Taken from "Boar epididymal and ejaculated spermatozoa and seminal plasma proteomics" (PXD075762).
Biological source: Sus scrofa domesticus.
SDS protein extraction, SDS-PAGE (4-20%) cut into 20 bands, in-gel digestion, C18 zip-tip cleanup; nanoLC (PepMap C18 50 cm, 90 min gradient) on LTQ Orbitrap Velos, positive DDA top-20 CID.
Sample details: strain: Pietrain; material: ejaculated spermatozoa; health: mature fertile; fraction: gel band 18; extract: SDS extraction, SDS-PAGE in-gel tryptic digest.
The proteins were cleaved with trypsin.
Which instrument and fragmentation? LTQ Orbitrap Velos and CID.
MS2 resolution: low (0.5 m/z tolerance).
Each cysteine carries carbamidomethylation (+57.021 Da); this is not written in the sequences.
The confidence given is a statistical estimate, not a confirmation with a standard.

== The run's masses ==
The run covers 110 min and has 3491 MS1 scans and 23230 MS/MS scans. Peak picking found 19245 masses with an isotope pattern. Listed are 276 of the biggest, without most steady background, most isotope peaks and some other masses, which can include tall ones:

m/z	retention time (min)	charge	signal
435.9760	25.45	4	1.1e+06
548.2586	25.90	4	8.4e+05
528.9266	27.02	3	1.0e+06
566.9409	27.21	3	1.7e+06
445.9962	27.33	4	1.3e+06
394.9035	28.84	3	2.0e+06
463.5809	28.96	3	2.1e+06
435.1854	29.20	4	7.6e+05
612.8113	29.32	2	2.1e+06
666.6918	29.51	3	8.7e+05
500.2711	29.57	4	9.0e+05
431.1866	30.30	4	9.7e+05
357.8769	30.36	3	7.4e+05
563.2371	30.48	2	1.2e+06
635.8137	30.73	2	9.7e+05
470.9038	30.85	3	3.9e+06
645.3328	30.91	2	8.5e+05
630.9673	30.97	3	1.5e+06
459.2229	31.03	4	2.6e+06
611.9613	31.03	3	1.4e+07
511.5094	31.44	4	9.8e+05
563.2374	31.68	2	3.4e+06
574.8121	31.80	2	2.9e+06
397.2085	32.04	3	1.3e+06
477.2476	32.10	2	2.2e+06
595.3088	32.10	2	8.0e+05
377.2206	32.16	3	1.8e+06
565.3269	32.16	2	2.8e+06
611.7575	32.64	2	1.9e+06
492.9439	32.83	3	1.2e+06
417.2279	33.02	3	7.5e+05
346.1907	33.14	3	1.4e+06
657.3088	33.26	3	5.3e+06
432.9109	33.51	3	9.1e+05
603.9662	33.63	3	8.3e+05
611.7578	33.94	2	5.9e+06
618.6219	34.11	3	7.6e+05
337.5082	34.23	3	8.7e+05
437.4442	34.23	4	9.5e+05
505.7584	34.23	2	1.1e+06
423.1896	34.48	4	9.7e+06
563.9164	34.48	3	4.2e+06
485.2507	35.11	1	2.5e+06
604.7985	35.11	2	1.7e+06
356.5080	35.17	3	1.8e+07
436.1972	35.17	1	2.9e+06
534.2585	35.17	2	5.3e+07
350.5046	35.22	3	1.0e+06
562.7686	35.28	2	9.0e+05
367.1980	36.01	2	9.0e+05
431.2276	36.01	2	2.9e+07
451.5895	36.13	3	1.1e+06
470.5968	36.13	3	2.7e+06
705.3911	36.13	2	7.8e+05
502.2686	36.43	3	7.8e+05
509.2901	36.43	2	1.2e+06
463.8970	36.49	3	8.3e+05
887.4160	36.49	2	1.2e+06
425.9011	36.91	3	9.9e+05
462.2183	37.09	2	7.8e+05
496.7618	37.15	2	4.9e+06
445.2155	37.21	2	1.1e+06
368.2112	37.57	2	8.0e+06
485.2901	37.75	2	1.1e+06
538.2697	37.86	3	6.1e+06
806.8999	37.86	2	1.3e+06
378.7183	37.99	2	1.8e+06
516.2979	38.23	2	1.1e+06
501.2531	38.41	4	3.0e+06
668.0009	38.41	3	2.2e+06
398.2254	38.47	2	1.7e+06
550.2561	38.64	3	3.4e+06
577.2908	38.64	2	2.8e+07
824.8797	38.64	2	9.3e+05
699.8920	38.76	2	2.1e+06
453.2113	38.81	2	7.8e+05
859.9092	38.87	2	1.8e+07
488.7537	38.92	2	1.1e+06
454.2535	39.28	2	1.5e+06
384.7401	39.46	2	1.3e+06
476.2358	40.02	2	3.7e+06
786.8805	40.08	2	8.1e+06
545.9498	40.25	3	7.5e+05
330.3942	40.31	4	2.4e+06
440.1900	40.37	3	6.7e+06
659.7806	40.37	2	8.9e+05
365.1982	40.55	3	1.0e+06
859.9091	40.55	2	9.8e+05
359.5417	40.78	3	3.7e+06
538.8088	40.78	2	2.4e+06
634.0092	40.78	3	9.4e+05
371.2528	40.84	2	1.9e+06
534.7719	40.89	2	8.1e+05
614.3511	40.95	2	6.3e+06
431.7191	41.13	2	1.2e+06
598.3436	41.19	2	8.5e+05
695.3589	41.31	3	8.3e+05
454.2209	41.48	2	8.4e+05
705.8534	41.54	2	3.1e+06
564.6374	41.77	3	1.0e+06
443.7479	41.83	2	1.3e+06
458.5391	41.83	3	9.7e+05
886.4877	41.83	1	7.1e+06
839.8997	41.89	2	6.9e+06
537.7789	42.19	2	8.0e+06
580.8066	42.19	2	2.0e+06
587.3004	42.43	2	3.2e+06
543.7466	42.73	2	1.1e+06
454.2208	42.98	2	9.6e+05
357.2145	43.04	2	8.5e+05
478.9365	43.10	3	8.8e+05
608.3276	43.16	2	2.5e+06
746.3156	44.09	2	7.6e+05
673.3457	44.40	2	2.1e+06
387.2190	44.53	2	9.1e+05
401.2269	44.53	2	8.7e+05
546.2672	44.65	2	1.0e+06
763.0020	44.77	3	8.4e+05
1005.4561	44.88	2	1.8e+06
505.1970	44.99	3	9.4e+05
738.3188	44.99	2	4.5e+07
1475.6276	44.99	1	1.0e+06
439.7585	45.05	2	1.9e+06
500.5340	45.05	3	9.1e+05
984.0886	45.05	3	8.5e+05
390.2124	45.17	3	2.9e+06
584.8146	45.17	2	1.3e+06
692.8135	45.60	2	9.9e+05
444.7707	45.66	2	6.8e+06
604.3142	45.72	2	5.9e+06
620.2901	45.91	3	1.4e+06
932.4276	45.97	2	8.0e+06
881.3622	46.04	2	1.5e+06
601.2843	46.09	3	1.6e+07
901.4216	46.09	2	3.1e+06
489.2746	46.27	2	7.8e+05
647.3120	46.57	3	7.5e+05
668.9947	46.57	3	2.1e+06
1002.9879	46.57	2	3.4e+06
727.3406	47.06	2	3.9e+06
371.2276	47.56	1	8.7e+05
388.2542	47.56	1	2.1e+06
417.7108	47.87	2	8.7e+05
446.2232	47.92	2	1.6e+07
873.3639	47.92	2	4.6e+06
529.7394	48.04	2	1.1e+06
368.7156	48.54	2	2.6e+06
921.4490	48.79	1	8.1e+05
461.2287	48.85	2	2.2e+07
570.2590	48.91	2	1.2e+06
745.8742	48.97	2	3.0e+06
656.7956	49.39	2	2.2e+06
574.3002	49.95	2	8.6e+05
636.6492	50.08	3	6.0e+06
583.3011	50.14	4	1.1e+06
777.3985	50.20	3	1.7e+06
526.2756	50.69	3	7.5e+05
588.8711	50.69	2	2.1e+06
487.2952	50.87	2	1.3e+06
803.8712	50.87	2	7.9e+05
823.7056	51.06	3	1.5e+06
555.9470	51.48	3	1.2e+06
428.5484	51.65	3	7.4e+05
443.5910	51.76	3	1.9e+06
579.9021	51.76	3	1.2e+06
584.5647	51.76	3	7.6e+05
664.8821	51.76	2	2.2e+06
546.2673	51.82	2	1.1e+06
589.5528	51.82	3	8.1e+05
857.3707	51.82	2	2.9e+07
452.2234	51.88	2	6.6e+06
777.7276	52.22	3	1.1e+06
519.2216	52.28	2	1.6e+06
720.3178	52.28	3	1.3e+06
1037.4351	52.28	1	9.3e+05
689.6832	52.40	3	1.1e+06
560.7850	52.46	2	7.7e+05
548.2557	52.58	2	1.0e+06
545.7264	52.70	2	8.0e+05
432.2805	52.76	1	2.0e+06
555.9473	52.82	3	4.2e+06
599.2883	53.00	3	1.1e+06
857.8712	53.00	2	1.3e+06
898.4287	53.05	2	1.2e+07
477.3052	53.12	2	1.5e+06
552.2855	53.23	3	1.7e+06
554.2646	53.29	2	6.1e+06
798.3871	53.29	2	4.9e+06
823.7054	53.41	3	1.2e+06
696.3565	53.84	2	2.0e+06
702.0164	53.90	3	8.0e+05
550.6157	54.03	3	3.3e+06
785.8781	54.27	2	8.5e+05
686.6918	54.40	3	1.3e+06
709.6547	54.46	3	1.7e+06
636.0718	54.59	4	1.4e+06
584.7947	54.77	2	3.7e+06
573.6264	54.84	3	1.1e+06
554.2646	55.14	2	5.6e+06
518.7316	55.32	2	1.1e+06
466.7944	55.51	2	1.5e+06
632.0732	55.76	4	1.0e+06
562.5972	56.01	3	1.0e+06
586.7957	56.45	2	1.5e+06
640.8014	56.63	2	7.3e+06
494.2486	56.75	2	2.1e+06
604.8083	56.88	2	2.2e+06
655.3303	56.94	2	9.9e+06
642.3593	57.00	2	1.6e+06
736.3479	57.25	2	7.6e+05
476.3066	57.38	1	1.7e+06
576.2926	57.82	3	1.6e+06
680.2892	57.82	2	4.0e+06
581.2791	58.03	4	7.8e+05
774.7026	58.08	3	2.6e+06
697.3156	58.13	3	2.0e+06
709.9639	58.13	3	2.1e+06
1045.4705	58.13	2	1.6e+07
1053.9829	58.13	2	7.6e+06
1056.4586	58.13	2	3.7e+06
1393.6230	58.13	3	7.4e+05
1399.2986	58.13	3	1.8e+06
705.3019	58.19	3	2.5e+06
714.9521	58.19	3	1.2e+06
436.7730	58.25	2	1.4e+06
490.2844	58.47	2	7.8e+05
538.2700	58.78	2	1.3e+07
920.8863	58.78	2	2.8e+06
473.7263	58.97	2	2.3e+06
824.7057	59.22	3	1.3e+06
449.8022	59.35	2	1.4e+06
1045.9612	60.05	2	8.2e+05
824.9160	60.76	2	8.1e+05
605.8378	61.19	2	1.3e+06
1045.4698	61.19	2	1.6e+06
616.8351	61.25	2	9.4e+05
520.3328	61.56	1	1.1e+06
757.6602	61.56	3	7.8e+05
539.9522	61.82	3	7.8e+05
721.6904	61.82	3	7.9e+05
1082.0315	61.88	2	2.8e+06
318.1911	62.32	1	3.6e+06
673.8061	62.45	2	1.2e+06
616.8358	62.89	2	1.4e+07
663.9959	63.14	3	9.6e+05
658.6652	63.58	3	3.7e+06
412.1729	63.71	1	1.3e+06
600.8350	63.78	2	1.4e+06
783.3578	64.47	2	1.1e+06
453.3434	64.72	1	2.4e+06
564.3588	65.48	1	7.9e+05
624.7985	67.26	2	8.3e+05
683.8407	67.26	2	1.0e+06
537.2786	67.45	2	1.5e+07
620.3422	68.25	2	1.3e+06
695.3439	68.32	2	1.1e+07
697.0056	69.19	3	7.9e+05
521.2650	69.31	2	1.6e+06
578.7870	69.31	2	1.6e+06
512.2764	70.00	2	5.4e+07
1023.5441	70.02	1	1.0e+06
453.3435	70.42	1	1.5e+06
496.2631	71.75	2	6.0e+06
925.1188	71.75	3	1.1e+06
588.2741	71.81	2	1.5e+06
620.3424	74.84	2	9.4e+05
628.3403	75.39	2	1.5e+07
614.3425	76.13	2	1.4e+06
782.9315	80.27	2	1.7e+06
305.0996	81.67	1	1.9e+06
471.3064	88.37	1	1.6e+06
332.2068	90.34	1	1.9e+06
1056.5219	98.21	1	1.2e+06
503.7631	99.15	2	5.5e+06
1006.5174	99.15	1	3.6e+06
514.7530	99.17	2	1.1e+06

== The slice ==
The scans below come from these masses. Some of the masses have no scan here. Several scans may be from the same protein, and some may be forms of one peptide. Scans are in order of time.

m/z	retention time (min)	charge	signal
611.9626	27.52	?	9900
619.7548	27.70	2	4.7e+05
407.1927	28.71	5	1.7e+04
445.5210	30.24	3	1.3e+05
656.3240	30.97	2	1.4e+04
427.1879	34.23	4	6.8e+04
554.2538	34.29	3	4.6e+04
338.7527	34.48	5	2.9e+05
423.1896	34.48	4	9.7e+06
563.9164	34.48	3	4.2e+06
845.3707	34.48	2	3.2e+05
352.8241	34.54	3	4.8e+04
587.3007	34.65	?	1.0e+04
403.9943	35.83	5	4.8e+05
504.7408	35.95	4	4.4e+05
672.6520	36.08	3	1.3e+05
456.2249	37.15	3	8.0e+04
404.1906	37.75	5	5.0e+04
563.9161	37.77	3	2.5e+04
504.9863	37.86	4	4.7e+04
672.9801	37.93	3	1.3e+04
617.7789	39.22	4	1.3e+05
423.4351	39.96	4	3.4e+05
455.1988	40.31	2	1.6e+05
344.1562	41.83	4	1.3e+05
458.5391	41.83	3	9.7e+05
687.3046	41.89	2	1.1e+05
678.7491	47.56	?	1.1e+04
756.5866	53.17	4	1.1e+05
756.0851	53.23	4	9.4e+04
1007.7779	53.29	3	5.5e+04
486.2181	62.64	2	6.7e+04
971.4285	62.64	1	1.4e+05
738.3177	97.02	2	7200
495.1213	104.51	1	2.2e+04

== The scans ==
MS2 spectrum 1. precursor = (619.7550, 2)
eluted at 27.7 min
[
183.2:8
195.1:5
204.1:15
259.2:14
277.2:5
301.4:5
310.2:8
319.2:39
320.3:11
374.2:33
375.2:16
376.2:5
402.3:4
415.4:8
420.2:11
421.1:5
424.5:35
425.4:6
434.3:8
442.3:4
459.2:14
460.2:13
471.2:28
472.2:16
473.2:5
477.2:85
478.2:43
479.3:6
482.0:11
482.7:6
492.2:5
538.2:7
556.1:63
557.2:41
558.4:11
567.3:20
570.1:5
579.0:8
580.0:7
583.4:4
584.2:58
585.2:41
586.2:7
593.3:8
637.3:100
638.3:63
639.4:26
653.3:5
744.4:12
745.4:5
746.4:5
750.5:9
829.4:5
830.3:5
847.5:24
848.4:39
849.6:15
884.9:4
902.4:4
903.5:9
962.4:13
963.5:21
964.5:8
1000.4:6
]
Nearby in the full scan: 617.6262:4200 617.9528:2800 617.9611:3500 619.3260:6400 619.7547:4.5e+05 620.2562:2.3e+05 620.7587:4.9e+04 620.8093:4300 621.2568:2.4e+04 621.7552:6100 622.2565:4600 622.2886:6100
Labelled peaks: y2 +GK (204.1), y3 +N(deam) (319.2), y4 +T (420.2), y5 +G (477.2), y6 +C (637.3), y8 +PI (847.5), y8++ (424.5), y9 +D (962.4), y9++ (482.0), b2 +EM(ox) (277.2), y5-H2O (459.2), y6-H2O++ (310.2), y8-H2O (829.4), y8-H2O++ (415.4), b2-H2O (259.2), b3-H2O (374.2), b4-H2O (471.2), b5-H2O (584.2), b8-H2O (902.4)
Peptide matches:
1. EM(ox)DPICGTN(deam)GK (98%)

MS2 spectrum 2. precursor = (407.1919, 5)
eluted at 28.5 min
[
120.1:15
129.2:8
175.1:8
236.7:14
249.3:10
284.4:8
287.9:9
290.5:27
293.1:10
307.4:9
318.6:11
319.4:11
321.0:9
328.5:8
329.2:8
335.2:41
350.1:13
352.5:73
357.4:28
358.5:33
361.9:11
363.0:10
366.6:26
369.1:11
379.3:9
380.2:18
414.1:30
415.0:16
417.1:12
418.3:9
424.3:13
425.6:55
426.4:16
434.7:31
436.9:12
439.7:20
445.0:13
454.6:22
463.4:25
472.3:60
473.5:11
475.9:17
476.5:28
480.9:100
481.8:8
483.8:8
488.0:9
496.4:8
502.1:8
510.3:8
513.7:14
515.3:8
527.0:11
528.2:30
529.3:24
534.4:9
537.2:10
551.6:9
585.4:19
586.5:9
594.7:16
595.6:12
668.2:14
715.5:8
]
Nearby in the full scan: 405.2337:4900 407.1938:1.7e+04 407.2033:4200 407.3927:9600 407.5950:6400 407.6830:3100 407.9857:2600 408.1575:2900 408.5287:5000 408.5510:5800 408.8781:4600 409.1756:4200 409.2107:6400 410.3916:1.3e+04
Labelled peaks: y1 +R (175.1), y2 +C (335.2), y3 +H (472.3), y5 +WG (715.5), y6++ +H(ox) (434.7), y10++ (668.2), b8++ (480.9), b12+++ (502.1), y8+++ or y5++ (358.5), immonium F (120.1)
Peptide matches:
1. LGRNEKFDFGH(ox)WGHCR (45%)
2. LGRNEKFDFGHW(ox)GHCR (30%)

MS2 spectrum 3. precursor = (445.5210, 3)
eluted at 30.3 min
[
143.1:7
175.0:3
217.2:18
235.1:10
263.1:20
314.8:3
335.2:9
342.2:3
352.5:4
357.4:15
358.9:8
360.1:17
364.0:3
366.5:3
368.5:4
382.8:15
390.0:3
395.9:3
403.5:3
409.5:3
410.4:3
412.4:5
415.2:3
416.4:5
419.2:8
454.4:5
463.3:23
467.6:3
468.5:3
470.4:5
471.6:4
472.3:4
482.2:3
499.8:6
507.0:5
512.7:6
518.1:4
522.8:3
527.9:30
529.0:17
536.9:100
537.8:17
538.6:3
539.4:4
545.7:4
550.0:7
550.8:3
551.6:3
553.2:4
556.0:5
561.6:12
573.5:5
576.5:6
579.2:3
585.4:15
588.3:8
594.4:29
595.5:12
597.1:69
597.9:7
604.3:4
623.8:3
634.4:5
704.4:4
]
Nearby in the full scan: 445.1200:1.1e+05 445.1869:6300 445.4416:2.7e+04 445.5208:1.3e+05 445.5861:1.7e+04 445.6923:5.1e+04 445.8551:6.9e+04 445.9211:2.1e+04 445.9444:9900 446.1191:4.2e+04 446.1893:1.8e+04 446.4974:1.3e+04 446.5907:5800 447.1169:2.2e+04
Labelled peaks: y2 +CR (335.2), y3 +H (472.3), y7++ (463.3), y8++ +F (536.9), y9++ +D (594.4), b2 +FD (263.1), b5 +FGH (604.3), y9-H2O++ (585.4), a2 (235.1)
Peptide matches:
1. FDFGHW(ox)GHCR (70%)

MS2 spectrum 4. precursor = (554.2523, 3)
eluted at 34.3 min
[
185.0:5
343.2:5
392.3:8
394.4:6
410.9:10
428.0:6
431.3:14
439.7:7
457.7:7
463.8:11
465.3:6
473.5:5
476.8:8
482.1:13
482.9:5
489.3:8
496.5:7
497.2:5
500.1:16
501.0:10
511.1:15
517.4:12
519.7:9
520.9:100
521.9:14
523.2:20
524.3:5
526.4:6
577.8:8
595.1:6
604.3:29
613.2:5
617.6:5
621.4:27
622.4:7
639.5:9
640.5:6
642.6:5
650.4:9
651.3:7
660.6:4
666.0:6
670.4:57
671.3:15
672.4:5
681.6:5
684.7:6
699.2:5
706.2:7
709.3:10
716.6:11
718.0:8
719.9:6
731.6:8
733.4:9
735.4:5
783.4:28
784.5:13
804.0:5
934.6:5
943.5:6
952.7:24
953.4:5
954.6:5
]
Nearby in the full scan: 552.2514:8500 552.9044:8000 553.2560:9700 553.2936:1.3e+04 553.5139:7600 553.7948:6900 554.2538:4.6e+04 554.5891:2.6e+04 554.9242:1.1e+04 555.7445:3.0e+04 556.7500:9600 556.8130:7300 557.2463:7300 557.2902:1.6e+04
Labelled peaks: y4 (523.2), y5 +F (670.4), y6 +I (783.4), y7 +C (943.5), y8++ +P (520.9), y9++ +N (577.8), b6 (621.4), b8++ +PC (439.7), b9++ +I (496.5), b5-H2O (489.3), b6-NH3 or y10-H2O++ (604.3), y4 13C (524.3), b6 13C (622.4), y5 13C (671.3), y6 13C (784.5)
Peptide matches:
1. GKSYANPCIFCSEK (99%)

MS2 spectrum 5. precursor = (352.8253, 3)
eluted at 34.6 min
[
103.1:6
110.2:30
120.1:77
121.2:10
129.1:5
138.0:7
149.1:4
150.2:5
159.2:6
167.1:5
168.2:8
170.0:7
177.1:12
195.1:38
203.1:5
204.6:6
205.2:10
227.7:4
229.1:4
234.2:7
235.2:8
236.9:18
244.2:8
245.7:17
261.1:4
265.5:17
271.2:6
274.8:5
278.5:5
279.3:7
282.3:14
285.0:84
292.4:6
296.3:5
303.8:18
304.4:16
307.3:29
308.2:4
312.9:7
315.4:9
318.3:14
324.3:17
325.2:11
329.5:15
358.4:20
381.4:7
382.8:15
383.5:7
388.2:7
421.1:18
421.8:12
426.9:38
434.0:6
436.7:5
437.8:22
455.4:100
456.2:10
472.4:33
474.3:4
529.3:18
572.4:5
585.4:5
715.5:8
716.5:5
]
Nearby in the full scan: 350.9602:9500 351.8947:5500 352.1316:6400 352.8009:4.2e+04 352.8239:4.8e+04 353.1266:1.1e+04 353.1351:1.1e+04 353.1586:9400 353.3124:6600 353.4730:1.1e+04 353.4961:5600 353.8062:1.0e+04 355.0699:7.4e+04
Labelled peaks: y2++ +CR (168.2), y3 +H (472.4), y4 +G (529.3), y4++ (265.5), y5 +W (715.5), y5++ (358.4), y6++ +H (426.9), y6+++ (285.0), y7++ +G (455.4), b2 +FG (205.2), b5 +HWG (585.4), immonium H (110.2), immonium F (120.1), immonium W (159.2)
Peptide matches:
1. FGHWGHCR (99%)

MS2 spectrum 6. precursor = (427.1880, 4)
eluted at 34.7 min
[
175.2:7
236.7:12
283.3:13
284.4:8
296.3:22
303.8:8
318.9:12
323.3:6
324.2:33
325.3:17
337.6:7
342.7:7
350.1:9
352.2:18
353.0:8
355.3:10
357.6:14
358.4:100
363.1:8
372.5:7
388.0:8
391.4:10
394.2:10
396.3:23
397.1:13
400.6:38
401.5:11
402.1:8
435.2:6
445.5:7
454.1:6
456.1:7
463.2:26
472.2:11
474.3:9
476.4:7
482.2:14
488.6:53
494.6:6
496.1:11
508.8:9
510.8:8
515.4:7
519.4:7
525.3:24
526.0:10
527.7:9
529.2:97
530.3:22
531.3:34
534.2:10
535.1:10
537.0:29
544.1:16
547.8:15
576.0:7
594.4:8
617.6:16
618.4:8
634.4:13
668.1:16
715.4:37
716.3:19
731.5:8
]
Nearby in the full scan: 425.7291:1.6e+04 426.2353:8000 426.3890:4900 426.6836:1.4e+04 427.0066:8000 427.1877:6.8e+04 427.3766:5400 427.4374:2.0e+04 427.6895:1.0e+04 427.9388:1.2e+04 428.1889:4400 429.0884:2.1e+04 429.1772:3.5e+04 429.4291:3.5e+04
Relative to scan 5, this peptide measures about 649.27 Da heavier. Shared peaks include scan 5's y3, y4 and y5.
Labelled peaks: y1 +R (175.2), y3 +HC (472.2), y4 +G (529.2), y5 +W (715.4), y8++ +FGH(ox) (537.0), y9++ +D (594.4), y10++ +F (668.1), y11+++ +K (488.6), y12+++ +E (531.3), b4 (519.4), b5 +D (634.4), b6++ +F (391.4), y8+++ or y5++ (358.4), y4 13C (530.3), y5 13C (716.3)
Peptide matches:
1. NEKFDFGH(ox)WGHCR (60%)
2. NEKFDFGHW(ox)GHCR (10%)

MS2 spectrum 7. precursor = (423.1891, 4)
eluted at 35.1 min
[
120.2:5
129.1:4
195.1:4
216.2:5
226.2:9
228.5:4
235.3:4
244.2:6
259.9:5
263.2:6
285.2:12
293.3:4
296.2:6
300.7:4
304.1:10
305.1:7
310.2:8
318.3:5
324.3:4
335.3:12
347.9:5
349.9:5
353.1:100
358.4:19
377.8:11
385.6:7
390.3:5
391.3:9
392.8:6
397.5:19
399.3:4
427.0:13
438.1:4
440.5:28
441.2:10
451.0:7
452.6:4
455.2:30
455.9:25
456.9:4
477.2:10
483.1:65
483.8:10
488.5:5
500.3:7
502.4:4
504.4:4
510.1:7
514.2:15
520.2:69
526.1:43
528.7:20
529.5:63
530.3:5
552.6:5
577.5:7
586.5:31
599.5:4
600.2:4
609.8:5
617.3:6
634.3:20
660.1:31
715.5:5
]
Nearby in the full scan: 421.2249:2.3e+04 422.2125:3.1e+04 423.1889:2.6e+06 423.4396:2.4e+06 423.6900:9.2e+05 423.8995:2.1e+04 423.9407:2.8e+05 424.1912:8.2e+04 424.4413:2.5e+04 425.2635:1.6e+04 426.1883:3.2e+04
Relative to scan 5, this peptide measures about 633.27 Da heavier. Recurring here: scan 5's y5++, y6++ and y7++.
Labelled peaks: y2 +CR (335.3), y5++ +WGH (358.4), y6++ +H (427.0), y7++ +G (455.2), y7+++ (304.1), y8++ +F (528.7), y8+++ (353.1), y9++ +D (586.5), y10++ +F (660.1), y10+++ (440.5), y11+++ +K (483.1), y12+++ +E (526.1), b2 +NE (244.2), b5 +KFD (634.3), b10++ (609.8), b2-H2O (226.2), b5-NH3 (617.3), a2 (216.2), b6++ or y9+++ (391.3), immonium F (120.2)
Peptide matches:
1. NEKFDFGHWGHCR (99%)

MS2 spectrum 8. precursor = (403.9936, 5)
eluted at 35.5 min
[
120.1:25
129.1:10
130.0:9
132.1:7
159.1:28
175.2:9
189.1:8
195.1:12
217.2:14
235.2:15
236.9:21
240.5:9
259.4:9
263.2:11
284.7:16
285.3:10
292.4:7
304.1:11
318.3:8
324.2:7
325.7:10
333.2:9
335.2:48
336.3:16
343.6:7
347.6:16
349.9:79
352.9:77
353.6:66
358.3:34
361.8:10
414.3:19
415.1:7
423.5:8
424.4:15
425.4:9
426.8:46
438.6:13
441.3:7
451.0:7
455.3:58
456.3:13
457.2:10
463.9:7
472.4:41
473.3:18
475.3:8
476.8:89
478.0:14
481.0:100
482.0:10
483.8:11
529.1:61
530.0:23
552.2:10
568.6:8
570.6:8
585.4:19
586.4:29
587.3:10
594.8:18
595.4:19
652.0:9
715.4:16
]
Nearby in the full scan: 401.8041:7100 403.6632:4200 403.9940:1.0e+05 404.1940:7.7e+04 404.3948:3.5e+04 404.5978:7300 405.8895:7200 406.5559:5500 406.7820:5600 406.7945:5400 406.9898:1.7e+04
Relative to scan 7, the neutral mass is about 326.20 Da heavier. Recurring here: scan 7's y2, y5++, y6++, y8+++ and y9++. Shifted by that mass: scan 7's b2 to 570.6 (b5 here).
Labelled peaks: y1 +R (175.2), y2 +C (335.2), y3 +H (472.4), y3++ (236.9), y5 +WG (715.4), y5++ (358.3), y6++ +H (426.8), y8+++ +FG (352.9), y9++ +D (586.4), b4 (441.3), b5 +E (570.6), b6++ +K (349.9), b8++ +FD (481.0), b4-NH3 (424.4), b7++ or b4-H2O (423.5), y7++ or y3-NH3 (455.3), y8++ or y4 (529.1), immonium F (120.1), immonium W (159.1), y3 13C (473.3)
Peptide matches:
1. LGRNEKFDFGHWGHCR (99%)

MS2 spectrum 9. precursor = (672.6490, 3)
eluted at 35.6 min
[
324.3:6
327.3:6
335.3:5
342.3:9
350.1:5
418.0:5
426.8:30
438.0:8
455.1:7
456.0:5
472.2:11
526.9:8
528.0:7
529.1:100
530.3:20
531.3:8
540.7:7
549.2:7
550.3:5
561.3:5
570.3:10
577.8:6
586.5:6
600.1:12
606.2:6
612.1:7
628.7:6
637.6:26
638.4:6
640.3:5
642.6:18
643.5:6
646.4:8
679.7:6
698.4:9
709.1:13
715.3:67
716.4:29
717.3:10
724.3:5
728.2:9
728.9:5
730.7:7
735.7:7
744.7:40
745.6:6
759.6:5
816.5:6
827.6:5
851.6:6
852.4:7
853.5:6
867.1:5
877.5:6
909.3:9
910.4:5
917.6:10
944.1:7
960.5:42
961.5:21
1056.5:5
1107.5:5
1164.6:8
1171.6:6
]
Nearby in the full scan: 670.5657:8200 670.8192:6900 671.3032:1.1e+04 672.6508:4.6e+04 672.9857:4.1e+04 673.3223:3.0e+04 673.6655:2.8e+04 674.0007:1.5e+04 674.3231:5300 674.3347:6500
Same neutral mass as scan 8, in a different charge state and at about the same time. Shared peaks include that scan's b5, y2, y3, y5 and y6++.
Labelled peaks: y2 +CR (335.3), y3 +H (472.2), y5 +WG (715.3), y6 +H (852.4), y6++ (426.8), y7 +G (909.3), y8 +F (1056.5), y9 +D (1171.6), b3 +LGR (327.3), b5 +NE (570.3), b6 +K (698.4), b8 +FD (960.5), b9 +F (1107.5), b10 +G (1164.6), b12++ +HW (744.7), y4 or y8++ (529.1), y5 13C (716.4), y7 13C (910.4), b8 13C (961.5)
Peptide matches:
1. LGRNEKFDFGHWGHCR (99%)

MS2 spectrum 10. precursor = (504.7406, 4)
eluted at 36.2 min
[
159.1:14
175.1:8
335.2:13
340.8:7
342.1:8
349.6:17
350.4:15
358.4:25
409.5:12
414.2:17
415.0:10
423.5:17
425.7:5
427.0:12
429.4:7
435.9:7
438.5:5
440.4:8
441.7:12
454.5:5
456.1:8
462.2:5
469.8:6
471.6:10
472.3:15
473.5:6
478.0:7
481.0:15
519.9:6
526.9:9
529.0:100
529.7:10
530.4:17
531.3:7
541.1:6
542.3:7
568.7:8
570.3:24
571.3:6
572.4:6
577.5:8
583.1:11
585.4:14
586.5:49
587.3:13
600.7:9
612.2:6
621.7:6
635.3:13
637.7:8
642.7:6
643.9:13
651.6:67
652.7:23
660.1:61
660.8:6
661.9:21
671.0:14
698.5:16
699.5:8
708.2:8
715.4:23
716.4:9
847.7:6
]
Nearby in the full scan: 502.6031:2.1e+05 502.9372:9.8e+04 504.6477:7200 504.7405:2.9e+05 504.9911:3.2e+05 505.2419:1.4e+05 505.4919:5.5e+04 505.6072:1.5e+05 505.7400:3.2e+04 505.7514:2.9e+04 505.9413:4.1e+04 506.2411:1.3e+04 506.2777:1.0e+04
Same neutral mass as scan 8, in a different charge state. Shared peaks include scan 8's b8++, y1, y2, y3, y5, y5++, y6++ and y9++.
Labelled peaks: y1 +R (175.1), y2 +C (335.2), y3 +H (472.3), y5 +WG (715.4), y5++ (358.4), y6++ +H (427.0), y9++ +DFG (586.5), y10++ +F (660.1), y10+++ (440.4), y15+++ (635.3), b5 (570.3), b6 +K (698.5), b7++ +F (423.5), b8++ +D (481.0), b10++ +FG (583.1), b11++ +H (651.6), y8++ or y4 (529.0), immonium W (159.1), y3 13C (473.5), b5 13C (571.3), b6 13C (699.5), y5 13C (716.4)
Peptide matches:
1. LGRNEKFDFGHWGHCR (99%)

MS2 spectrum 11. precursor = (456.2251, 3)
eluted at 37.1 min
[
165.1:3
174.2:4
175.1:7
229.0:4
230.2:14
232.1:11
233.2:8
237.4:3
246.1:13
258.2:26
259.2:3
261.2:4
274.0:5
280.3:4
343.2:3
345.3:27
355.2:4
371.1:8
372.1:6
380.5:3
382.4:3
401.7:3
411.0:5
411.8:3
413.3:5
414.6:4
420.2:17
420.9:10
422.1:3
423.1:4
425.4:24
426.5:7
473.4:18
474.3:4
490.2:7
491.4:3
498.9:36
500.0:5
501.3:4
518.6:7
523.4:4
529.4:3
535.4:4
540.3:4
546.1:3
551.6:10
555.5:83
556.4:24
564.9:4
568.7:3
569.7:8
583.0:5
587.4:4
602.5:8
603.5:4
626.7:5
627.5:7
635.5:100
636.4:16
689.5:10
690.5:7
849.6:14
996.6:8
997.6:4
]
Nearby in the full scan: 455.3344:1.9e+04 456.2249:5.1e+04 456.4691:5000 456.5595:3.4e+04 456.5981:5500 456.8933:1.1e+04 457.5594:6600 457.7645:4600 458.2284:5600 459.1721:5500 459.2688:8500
Labelled peaks: y2 +GR (232.1), y3 +L (345.3), y4 +K (473.4), y5 +E (602.5), y6 +S (689.5), y7 +C (849.6), y7++ (425.4), y8 +F (996.6), y8++ (498.9), y9++ +I (555.5), y10++ +C (635.5), b2 +PC (258.2), a2 (230.2), a3 (343.2), y4 13C (474.3), y5 13C (603.5), y8 13C (997.6)
Peptide matches:
1. PCIFCSEKLGR (99%)

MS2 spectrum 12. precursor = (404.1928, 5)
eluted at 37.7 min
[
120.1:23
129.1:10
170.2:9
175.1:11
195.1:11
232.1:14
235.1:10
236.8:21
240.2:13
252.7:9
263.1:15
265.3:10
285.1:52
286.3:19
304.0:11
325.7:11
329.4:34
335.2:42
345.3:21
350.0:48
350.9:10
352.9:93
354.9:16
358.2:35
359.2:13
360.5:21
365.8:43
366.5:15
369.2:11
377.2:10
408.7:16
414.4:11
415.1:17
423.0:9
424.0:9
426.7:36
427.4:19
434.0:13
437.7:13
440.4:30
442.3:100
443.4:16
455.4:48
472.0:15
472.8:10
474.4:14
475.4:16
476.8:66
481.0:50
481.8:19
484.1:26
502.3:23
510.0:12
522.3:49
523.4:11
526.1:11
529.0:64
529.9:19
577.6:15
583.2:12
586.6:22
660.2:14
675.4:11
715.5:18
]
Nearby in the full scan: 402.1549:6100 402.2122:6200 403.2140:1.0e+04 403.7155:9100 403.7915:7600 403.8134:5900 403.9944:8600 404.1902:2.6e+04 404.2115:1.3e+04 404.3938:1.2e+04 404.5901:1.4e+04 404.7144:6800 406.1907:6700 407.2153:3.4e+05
Labelled peaks: y1 +R (175.1), y2 +C (335.2), y5 +WGH (715.5), y5++ (358.2), y6++ +H (426.7), y8++ +FG (529.0), y8+++ (352.9), y9++ +D (586.6), y10+++ +F (440.4), b4 (442.3), immonium F (120.1), b4 13C (443.4)
Peptide matches:
1. LGRN(deam)EKFDFGHWGHCR (45%)
2. LGRNEKFDFGHWGHCR isolated at M+1 (35%)

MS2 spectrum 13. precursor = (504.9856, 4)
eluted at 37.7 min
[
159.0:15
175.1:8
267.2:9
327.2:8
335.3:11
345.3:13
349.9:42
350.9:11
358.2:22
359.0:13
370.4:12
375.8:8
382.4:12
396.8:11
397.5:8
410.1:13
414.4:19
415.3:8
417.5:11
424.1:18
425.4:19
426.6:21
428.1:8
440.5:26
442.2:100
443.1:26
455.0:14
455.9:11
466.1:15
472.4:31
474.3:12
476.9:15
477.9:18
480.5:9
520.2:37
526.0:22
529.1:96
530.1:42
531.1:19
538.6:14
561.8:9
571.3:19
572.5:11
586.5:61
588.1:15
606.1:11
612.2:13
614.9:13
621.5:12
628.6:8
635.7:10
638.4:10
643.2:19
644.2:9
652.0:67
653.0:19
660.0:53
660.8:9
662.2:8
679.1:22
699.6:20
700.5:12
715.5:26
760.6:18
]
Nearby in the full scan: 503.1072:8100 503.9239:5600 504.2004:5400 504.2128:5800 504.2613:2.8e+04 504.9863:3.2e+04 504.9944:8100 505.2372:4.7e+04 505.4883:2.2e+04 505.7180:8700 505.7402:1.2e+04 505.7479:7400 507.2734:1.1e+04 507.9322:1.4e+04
Against scan 10, the neutral mass is about 0.98 Da heavier. The peaks in common include that scan's b11++, y1, y2, y3, y5, y9++ and y10++.
Labelled peaks: y1 +R (175.1), y2 +C (335.3), y3 +H (472.4), y5 +WG (715.5), y8++ +FGH (529.1), y9++ +D (586.5), y10++ +F (660.0), b3 +LGR (327.2), b4 +N(deam) (442.2), b5 +E (571.3), b6 +K (699.6), b11++ (652.0), immonium W (159.0), b4 13C (443.1)
Peptide matches:
1. LGRN(deam)EKFDFGHWGHCR (95%)

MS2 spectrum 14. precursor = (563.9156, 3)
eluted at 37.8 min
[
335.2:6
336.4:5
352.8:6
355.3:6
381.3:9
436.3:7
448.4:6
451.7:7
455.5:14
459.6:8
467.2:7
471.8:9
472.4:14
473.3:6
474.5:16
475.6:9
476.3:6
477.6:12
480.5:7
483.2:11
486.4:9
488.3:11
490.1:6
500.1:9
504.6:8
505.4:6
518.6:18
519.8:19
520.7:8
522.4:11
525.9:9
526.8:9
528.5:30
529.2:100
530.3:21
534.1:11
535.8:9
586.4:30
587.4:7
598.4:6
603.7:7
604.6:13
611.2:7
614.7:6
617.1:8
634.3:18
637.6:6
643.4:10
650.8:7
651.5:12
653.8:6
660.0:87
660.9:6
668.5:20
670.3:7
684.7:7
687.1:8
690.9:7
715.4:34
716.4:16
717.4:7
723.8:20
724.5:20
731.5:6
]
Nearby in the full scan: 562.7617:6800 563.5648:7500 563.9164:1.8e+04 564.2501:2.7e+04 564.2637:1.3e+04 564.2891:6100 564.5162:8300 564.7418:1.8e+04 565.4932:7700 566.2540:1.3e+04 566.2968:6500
The same neutral mass as scan 7, in a different charge state, but 3 min later. Recurring here: that scan's b5, y2, y7++, y8++, y9++ and y10++.
Labelled peaks: y2 +CR (335.2), y3 +H (472.4), y4 +G (529.2), y5 +W (715.4), y7++ +GH (455.5), y8++ +F (528.5), y9++ +D (586.4), y10++ +F (660.0), y11++ +K (723.8), b5 (634.3), b8++ +FGH (488.3), y3 13C (473.3), y4 13C (530.3), y5 13C (716.4)
Peptide matches:
1. NEKFDFGHWGHCR (99%)

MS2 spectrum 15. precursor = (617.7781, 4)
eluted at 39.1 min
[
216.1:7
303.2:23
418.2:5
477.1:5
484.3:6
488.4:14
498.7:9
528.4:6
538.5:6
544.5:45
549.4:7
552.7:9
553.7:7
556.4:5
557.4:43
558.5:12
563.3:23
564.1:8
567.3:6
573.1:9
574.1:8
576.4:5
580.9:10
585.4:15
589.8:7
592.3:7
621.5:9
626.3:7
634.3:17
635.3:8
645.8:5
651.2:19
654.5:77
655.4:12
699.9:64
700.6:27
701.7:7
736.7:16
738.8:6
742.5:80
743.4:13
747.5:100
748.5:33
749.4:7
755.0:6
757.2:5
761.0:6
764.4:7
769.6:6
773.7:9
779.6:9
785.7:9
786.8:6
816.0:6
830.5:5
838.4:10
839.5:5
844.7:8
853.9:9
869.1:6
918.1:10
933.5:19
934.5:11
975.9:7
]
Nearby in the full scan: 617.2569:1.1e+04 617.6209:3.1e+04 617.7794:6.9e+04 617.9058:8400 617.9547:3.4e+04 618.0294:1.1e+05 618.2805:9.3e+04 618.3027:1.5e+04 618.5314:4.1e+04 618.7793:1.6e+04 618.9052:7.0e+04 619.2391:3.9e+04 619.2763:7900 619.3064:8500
Against scan 7, this peptide measures about 778.36 Da heavier. The peaks in common include scan 7's b5. Shifted by that mass, divided by the ion's charge: that scan's y5++ to 747.5 (y12++ here), y6++ to 816.0 (y13++ here), y7++ to 844.7 (y14++ here), y7+++ to 563.3 (y14+++ here), y8++ to 918.1 (y15++ here).
Labelled peaks: y9++ (557.4), y11++ +GH (654.5), y12++ +W (747.5), y12+++ (498.7), y13++ +H (816.0), y13+++ (544.5), y14++ +G (844.7), y14+++ (563.3), y15++ +F (918.1), y17+++ +FD (699.9), y18+++ +K (742.5), y19+++ +E (785.7), b5 (634.3), b7 +FG (838.4), a2 (216.1), b8++ or y5-NH3 (488.4), b5 13C (635.3), b7 13C (839.5)
Peptide matches:
1. NEKFDFGHWGHCREYTSAAR (99%)

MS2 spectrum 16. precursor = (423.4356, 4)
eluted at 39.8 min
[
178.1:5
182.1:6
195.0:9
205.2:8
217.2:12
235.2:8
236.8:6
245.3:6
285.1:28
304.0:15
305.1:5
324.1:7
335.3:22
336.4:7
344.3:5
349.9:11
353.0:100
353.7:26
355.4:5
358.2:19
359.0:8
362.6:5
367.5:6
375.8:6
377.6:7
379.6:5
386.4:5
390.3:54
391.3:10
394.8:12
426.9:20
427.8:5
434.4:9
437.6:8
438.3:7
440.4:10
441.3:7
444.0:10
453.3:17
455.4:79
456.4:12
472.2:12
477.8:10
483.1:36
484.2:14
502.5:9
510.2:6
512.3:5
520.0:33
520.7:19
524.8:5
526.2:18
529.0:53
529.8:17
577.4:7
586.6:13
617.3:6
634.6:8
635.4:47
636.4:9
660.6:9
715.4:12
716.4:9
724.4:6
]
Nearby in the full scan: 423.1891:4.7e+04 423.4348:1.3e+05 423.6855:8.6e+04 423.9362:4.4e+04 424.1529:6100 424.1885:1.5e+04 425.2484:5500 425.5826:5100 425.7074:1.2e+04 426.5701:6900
Relative to scan 7, this peptide measures about 0.99 Da heavier. The peaks in common include scan 7's y2, y6++, y7++, y8++, y8+++, y9++, y11+++ and y12+++.
Labelled peaks: y2 +CR (335.3), y3 +H (472.2), y5 +WG (715.4), y6++ +H (426.9), y6+++ (285.1), y7++ +G (455.4), y8++ +F (529.0), y8+++ (353.0), y9++ +D (586.6), y11+++ +KF (483.1), y12+++ +E (526.2), b2 +N(deam)E (245.3), b5 +KFD (635.4), y4-NH3 (512.3), b5-H2O (617.3), a2 (217.2), b5 13C (636.4)
Peptide matches:
1. N(deam)EKFDFGHWGHCR (80%)

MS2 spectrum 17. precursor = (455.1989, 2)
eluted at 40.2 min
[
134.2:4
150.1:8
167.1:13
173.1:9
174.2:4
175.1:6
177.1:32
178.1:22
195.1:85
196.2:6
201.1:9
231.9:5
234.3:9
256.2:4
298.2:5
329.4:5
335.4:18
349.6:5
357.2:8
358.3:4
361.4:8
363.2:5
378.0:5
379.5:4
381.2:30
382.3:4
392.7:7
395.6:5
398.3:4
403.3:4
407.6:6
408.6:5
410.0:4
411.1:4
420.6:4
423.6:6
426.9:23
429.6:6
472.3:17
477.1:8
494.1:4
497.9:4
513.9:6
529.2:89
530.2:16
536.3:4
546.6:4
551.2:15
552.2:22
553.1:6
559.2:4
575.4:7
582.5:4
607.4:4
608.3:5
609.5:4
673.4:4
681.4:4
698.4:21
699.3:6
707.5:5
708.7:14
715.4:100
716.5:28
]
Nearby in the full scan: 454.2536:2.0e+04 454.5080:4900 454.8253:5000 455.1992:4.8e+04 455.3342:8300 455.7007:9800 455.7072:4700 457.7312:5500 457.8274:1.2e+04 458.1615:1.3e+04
Against scan 5, the neutral mass is about 147.07 Da lighter. Shared peaks include that scan's y3, y4, y5 and y6++.
Labelled peaks: y1 +R (175.1), y2 +C (335.4), y3 +H (472.3), y4 +G (529.2), y5 +W (715.4), y6++ +H (426.9), b2 +GH (195.1), b3 +W (381.2), b5 +GH (575.4), y5-NH3 (698.4), b2-H2O (177.1), b3-H2O (363.2), a2 (167.1), b3 13C (382.3), y4 13C (530.2), y5-NH3 13C (699.3), y5 13C (716.5)
Peptide matches:
1. GHWGHCR (99%)

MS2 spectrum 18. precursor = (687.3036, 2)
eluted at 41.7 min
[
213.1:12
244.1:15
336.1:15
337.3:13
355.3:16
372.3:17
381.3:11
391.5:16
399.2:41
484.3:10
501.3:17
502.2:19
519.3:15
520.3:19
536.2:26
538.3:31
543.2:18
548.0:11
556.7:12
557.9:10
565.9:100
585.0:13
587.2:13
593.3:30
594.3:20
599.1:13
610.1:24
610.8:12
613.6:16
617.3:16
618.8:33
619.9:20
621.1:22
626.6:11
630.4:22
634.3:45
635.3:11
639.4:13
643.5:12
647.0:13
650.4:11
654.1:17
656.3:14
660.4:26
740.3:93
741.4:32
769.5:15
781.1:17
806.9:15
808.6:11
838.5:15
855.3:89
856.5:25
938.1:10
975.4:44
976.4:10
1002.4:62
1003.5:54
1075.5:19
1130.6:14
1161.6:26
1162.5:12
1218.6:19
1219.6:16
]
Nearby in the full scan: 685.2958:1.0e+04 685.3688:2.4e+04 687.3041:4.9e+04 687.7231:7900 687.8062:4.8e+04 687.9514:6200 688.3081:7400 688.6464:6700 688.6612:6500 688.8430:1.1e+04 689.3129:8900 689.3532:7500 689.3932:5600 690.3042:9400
Against scan 14, the neutral mass is about 316.13 Da lighter. Shared peaks include scan 14's b5. Shifted by that mass, divided by the ion's charge: scan 14's y4 to 213.1 (y2 here), y5 to 399.2 (y3 here), y11++ to 565.9 (y9++ here).
Labelled peaks: y2 +GH (213.1), y3 +W (399.2), y4 +H (536.2), y5 +G (593.3), y6 +F (740.3), y7 +D (855.3), y8 +F (1002.4), y9 +K (1130.6), y9++ (565.9), y10++ +E (630.4), b2 +NE (244.1), b3 +K (372.3), b4 +F (519.3), b5 +D (634.3), b7 +FG (838.5), b8 +H (975.4), b9 +W (1161.6), b10 +G (1218.6), b4-H2O (501.3), b4-NH3 (502.2), b5-NH3 (617.3), b5 13C (635.3), y6 13C (741.4), y7 13C (856.5), b8 13C (976.4), b9 13C (1162.5), b10 13C (1219.6)
Peptide matches:
1. NEKFDFGHWGH (99%)

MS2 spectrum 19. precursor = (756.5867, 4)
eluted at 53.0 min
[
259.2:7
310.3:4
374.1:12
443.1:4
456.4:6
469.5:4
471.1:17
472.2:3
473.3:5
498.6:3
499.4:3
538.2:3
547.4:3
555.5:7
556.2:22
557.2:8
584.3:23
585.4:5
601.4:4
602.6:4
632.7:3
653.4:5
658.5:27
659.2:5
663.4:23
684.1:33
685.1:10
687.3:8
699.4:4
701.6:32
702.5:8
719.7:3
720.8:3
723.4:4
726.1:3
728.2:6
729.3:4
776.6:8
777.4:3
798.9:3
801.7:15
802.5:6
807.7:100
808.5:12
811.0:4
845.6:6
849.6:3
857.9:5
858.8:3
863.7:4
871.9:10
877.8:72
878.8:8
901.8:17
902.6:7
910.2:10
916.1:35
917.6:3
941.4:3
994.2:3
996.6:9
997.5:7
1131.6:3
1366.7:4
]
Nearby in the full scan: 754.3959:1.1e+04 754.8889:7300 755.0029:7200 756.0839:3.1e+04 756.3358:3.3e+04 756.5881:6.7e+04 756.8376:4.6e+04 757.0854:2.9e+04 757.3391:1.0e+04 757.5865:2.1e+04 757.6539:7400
Labelled peaks: y4 (473.3), y8 (996.6), y11 +PCI (1366.7), y11++ (684.1), y13++ +AN (776.6), y14++ +Y (857.9), y15++ +S (901.8), y17++ +GK (994.2), y17+++ (663.4), y18+++ +N(deam) (701.6), y21+++ +CGT (807.7), y23+++ +PI (877.8), y24+++ +D (916.1), b3-H2O (374.1), b4-H2O (471.1), b5-H2O or y5-H2O (584.3), b4-H2O 13C (472.2), y8 13C (997.5)
Peptide matches:
1. EM(ox)DPICGTN(deam)GKSYANPCIFCSEKLGR isolated at M+2 (75%)
2. EM(ox)DPICGTNGKSYAN(deam)PCIFCSEKLGR isolated at M+2 (15%)

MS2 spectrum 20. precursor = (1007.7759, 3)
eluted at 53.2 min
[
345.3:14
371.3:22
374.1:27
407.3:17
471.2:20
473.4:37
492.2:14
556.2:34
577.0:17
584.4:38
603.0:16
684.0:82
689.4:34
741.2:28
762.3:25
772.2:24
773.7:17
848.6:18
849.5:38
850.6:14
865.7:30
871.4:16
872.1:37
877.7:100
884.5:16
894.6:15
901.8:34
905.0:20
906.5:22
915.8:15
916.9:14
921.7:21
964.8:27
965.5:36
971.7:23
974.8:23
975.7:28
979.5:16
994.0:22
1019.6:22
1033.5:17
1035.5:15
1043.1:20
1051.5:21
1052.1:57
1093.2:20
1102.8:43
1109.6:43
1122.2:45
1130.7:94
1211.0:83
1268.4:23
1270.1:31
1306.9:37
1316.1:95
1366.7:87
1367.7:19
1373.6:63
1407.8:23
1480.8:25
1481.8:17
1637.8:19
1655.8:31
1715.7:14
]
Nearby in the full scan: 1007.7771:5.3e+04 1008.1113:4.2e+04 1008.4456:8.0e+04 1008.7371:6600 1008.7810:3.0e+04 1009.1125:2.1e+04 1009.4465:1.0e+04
Against scan 11, this peptide measures about 1654.65 Da heavier. Recurring here: that scan's y3, y4, y6 and y7.
Labelled peaks: y3 +LGR (345.3), y4 +K (473.4), y6 +SE (689.4), y7 +C (849.5), y9 +IF (1109.6), y11 +PC (1366.7), y11++ (684.0), y12 +N (1480.8), y15++ +SYA (901.8), y16++ +K (965.5), y17++ +G (994.0), y18++ +N(deam) (1051.5), y20++ +GT (1130.7), y23++ +PIC (1316.1), y23+++ (877.7), y24++ +D (1373.6), y24+++ (915.8), b6 (762.3), b9 +GTN(deam) (1035.5), b15 (1655.8), y8-NH3 (979.5), y19-H2O++ (1093.2), b3-H2O (374.1), b4-H2O (471.2), y5-H2O or b5-H2O (584.4), y21++ or b21++ (1211.0), y7 13C (850.6), y11 13C (1367.7), y12 13C (1481.8)
Peptide matches:
1. EM(ox)DPICGTN(deam)GKSYANPCIFCSEKLGR (90%)
2. EM(ox)DPICGTNGKSYAN(deam)PCIFCSEKLGR (5%)

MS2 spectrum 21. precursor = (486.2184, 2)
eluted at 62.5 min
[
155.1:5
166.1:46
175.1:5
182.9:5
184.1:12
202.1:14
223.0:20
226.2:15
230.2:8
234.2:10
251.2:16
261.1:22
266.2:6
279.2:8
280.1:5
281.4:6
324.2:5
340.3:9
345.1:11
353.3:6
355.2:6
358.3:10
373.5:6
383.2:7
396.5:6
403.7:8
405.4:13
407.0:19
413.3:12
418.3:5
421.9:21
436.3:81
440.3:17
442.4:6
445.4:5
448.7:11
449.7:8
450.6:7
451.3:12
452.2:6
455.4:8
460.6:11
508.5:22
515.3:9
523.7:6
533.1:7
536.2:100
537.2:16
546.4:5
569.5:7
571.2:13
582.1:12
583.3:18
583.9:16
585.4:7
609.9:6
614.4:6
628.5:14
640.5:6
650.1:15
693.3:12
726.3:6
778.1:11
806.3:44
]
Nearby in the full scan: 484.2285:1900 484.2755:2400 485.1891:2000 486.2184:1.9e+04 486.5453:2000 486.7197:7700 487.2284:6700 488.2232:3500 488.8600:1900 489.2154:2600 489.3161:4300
Labelled peaks: y1 +F (166.1), y2 +I (279.2), y4 +PC (536.2), y5 +N (650.1), b2 +SY (251.2), b4 +AN (436.3), b5 +P (533.1), b6 +C (693.3), b7 +I (806.3), y2-H2O (261.1), b4-H2O (418.3), b5-H2O (515.3), a2 (223.0), y4 13C (537.2)
Peptide matches:
1. SYANPCIF (99%)

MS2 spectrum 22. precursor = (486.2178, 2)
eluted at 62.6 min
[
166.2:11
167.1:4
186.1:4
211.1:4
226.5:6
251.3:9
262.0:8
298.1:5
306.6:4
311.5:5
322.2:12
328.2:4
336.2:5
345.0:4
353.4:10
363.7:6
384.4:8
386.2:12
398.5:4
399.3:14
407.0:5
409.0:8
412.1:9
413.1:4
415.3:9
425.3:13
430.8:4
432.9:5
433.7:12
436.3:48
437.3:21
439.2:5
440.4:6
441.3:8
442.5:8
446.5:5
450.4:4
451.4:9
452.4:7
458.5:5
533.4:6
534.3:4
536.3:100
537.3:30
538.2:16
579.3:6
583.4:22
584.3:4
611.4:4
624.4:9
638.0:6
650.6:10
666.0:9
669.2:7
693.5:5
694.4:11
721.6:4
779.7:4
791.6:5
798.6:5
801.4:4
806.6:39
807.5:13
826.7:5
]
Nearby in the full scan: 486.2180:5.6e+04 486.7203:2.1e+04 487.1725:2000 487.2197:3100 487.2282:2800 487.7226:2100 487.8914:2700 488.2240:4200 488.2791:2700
The same precursor as scan 21 and at about the same time. The peaks in common include that scan's b2, b4, b5, b6, b7, y1 and y4.
Labelled peaks: y1 +F (166.2), y3 +CI (439.2), y4 +P (536.3), b2 +SY (251.3), b3 +A (322.2), b4 +N (436.3), b5 +P (533.4), b6 +C (693.5), b7 +I (806.6), y4 13C (537.3), b7 13C (807.5)
Peptide matches:
1. SYANPCIF (98%)

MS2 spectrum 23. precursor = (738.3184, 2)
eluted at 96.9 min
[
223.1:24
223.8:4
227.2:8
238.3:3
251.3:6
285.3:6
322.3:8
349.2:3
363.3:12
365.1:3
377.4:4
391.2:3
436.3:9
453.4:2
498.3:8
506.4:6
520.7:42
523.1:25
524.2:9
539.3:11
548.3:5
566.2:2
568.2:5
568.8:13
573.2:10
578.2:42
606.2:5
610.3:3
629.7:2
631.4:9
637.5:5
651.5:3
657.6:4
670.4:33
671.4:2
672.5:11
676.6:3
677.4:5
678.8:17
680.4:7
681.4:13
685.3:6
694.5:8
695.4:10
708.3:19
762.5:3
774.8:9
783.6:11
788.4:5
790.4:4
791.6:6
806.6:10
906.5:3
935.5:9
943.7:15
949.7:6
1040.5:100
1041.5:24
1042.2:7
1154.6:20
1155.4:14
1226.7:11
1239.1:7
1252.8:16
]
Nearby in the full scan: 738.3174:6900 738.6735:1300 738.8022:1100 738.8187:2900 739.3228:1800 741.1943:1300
Relative to scan 4, the neutral mass is about 185.11 Da lighter. Recurring here: scan 4's y4, y5, y6, y7, y8++ and y9++. Shifted by that mass: scan 4's b6 to 436.3 (b4 here).
Labelled peaks: y3 +SEK (363.3), y4 +C (523.1), y5 +F (670.4), y6 +I (783.6), y7 +C (943.7), y8 +P (1040.5), y8++ (520.7), y9 +N (1154.6), y9++ (578.2), b2 +SY (251.3), b3 +A (322.3), b4 +N (436.3), b7 +PCI (806.6), y4-NH3 (506.4), b7-H2O (788.4), b8-H2O (935.5), a2 (223.1), y4 13C (524.2), y5 13C (671.4), y8 13C (1041.5), y9 13C (1155.4)
Peptide matches:
1. SYANPCIFCSEK (99%)

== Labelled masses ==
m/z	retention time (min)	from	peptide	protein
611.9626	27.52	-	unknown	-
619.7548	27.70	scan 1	EM(ox)DPICGTN(deam)GK	Sperm-associated acrosin inhibitor (P26461)
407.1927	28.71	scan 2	LGRNEKFDFGH(ox)WGHCR (only a guess)	Sperm-associated acrosin inhibitor (P26461), if the peptide is right
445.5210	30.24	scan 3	FDFGHW(ox)GHCR (uncertain)	Sperm-associated acrosin inhibitor (P26461), if the peptide is right
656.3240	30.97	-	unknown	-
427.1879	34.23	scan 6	NEKFDFGH(ox)WGHCR (uncertain)	Sperm-associated acrosin inhibitor (P26461), if the peptide is right
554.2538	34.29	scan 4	GKSYANPCIFCSEK	Sperm-associated acrosin inhibitor (P26461)
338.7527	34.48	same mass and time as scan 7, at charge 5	NEKFDFGHWGHCR	Sperm-associated acrosin inhibitor (P26461)
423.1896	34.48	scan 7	NEKFDFGHWGHCR	Sperm-associated acrosin inhibitor (P26461)
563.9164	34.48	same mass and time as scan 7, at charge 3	NEKFDFGHWGHCR	Sperm-associated acrosin inhibitor (P26461)
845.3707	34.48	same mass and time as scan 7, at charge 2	NEKFDFGHWGHCR	Sperm-associated acrosin inhibitor (P26461)
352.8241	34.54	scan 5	FGHWGHCR	Sperm-associated acrosin inhibitor (P26461)
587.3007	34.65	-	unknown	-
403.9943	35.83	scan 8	LGRNEKFDFGHWGHCR	Sperm-associated acrosin inhibitor (P26461)
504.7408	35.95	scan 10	LGRNEKFDFGHWGHCR	Sperm-associated acrosin inhibitor (P26461)
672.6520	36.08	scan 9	LGRNEKFDFGHWGHCR	Sperm-associated acrosin inhibitor (P26461)
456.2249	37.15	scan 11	PCIFCSEKLGR	Sperm-associated acrosin inhibitor (P26461)
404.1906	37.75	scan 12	LGRN(deam)EKFDFGHWGHCR (only a guess)	Sperm-associated acrosin inhibitor (P26461), if the peptide is right
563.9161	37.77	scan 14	NEKFDFGHWGHCR	Sperm-associated acrosin inhibitor (P26461)
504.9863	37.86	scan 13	LGRN(deam)EKFDFGHWGHCR	Sperm-associated acrosin inhibitor (P26461)
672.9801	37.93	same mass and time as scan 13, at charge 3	LGRN(deam)EKFDFGHWGHCR	Sperm-associated acrosin inhibitor (P26461)
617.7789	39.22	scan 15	NEKFDFGHWGHCREYTSAAR	Sperm-associated acrosin inhibitor (P26461)
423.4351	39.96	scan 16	N(deam)EKFDFGHWGHCR (uncertain)	Sperm-associated acrosin inhibitor (P26461), if the peptide is right
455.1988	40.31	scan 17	GHWGHCR	Sperm-associated acrosin inhibitor (P26461)
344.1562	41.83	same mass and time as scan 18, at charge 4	NEKFDFGHWGH	Sperm-associated acrosin inhibitor (P26461)
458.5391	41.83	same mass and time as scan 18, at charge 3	NEKFDFGHWGH	Sperm-associated acrosin inhibitor (P26461)
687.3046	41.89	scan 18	NEKFDFGHWGH	Sperm-associated acrosin inhibitor (P26461)
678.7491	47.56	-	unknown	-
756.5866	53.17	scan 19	EM(ox)DPICGTN(deam)GKSYANPCIFCSEKLGR isolated at M+2 (uncertain)	Sperm-associated acrosin inhibitor (P26461)
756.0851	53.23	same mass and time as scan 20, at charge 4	EM(ox)DPICGTN(deam)GKSYANPCIFCSEKLGR (site uncertain)	Sperm-associated acrosin inhibitor (P26461)
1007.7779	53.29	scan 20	EM(ox)DPICGTN(deam)GKSYANPCIFCSEKLGR (site uncertain)	Sperm-associated acrosin inhibitor (P26461)
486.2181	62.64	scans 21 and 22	SYANPCIF	Sperm-associated acrosin inhibitor (P26461)
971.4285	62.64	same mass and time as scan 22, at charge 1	SYANPCIF	Sperm-associated acrosin inhibitor (P26461)
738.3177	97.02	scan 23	SYANPCIFCSEK	Sperm-associated acrosin inhibitor (P26461)
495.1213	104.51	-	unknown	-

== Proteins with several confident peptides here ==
- Scans 1, 4, 5, 7, 8, 9, 10, 11, 13, 14, 15, 17, 18, 19, 20, 21, 22 and 23: 12 peptides of Sperm-associated acrosin inhibitor (P26461). These scans cover residues 51-96 of its 97 residues. Scans 2, 3, 6, 12 and 16 may belong here too.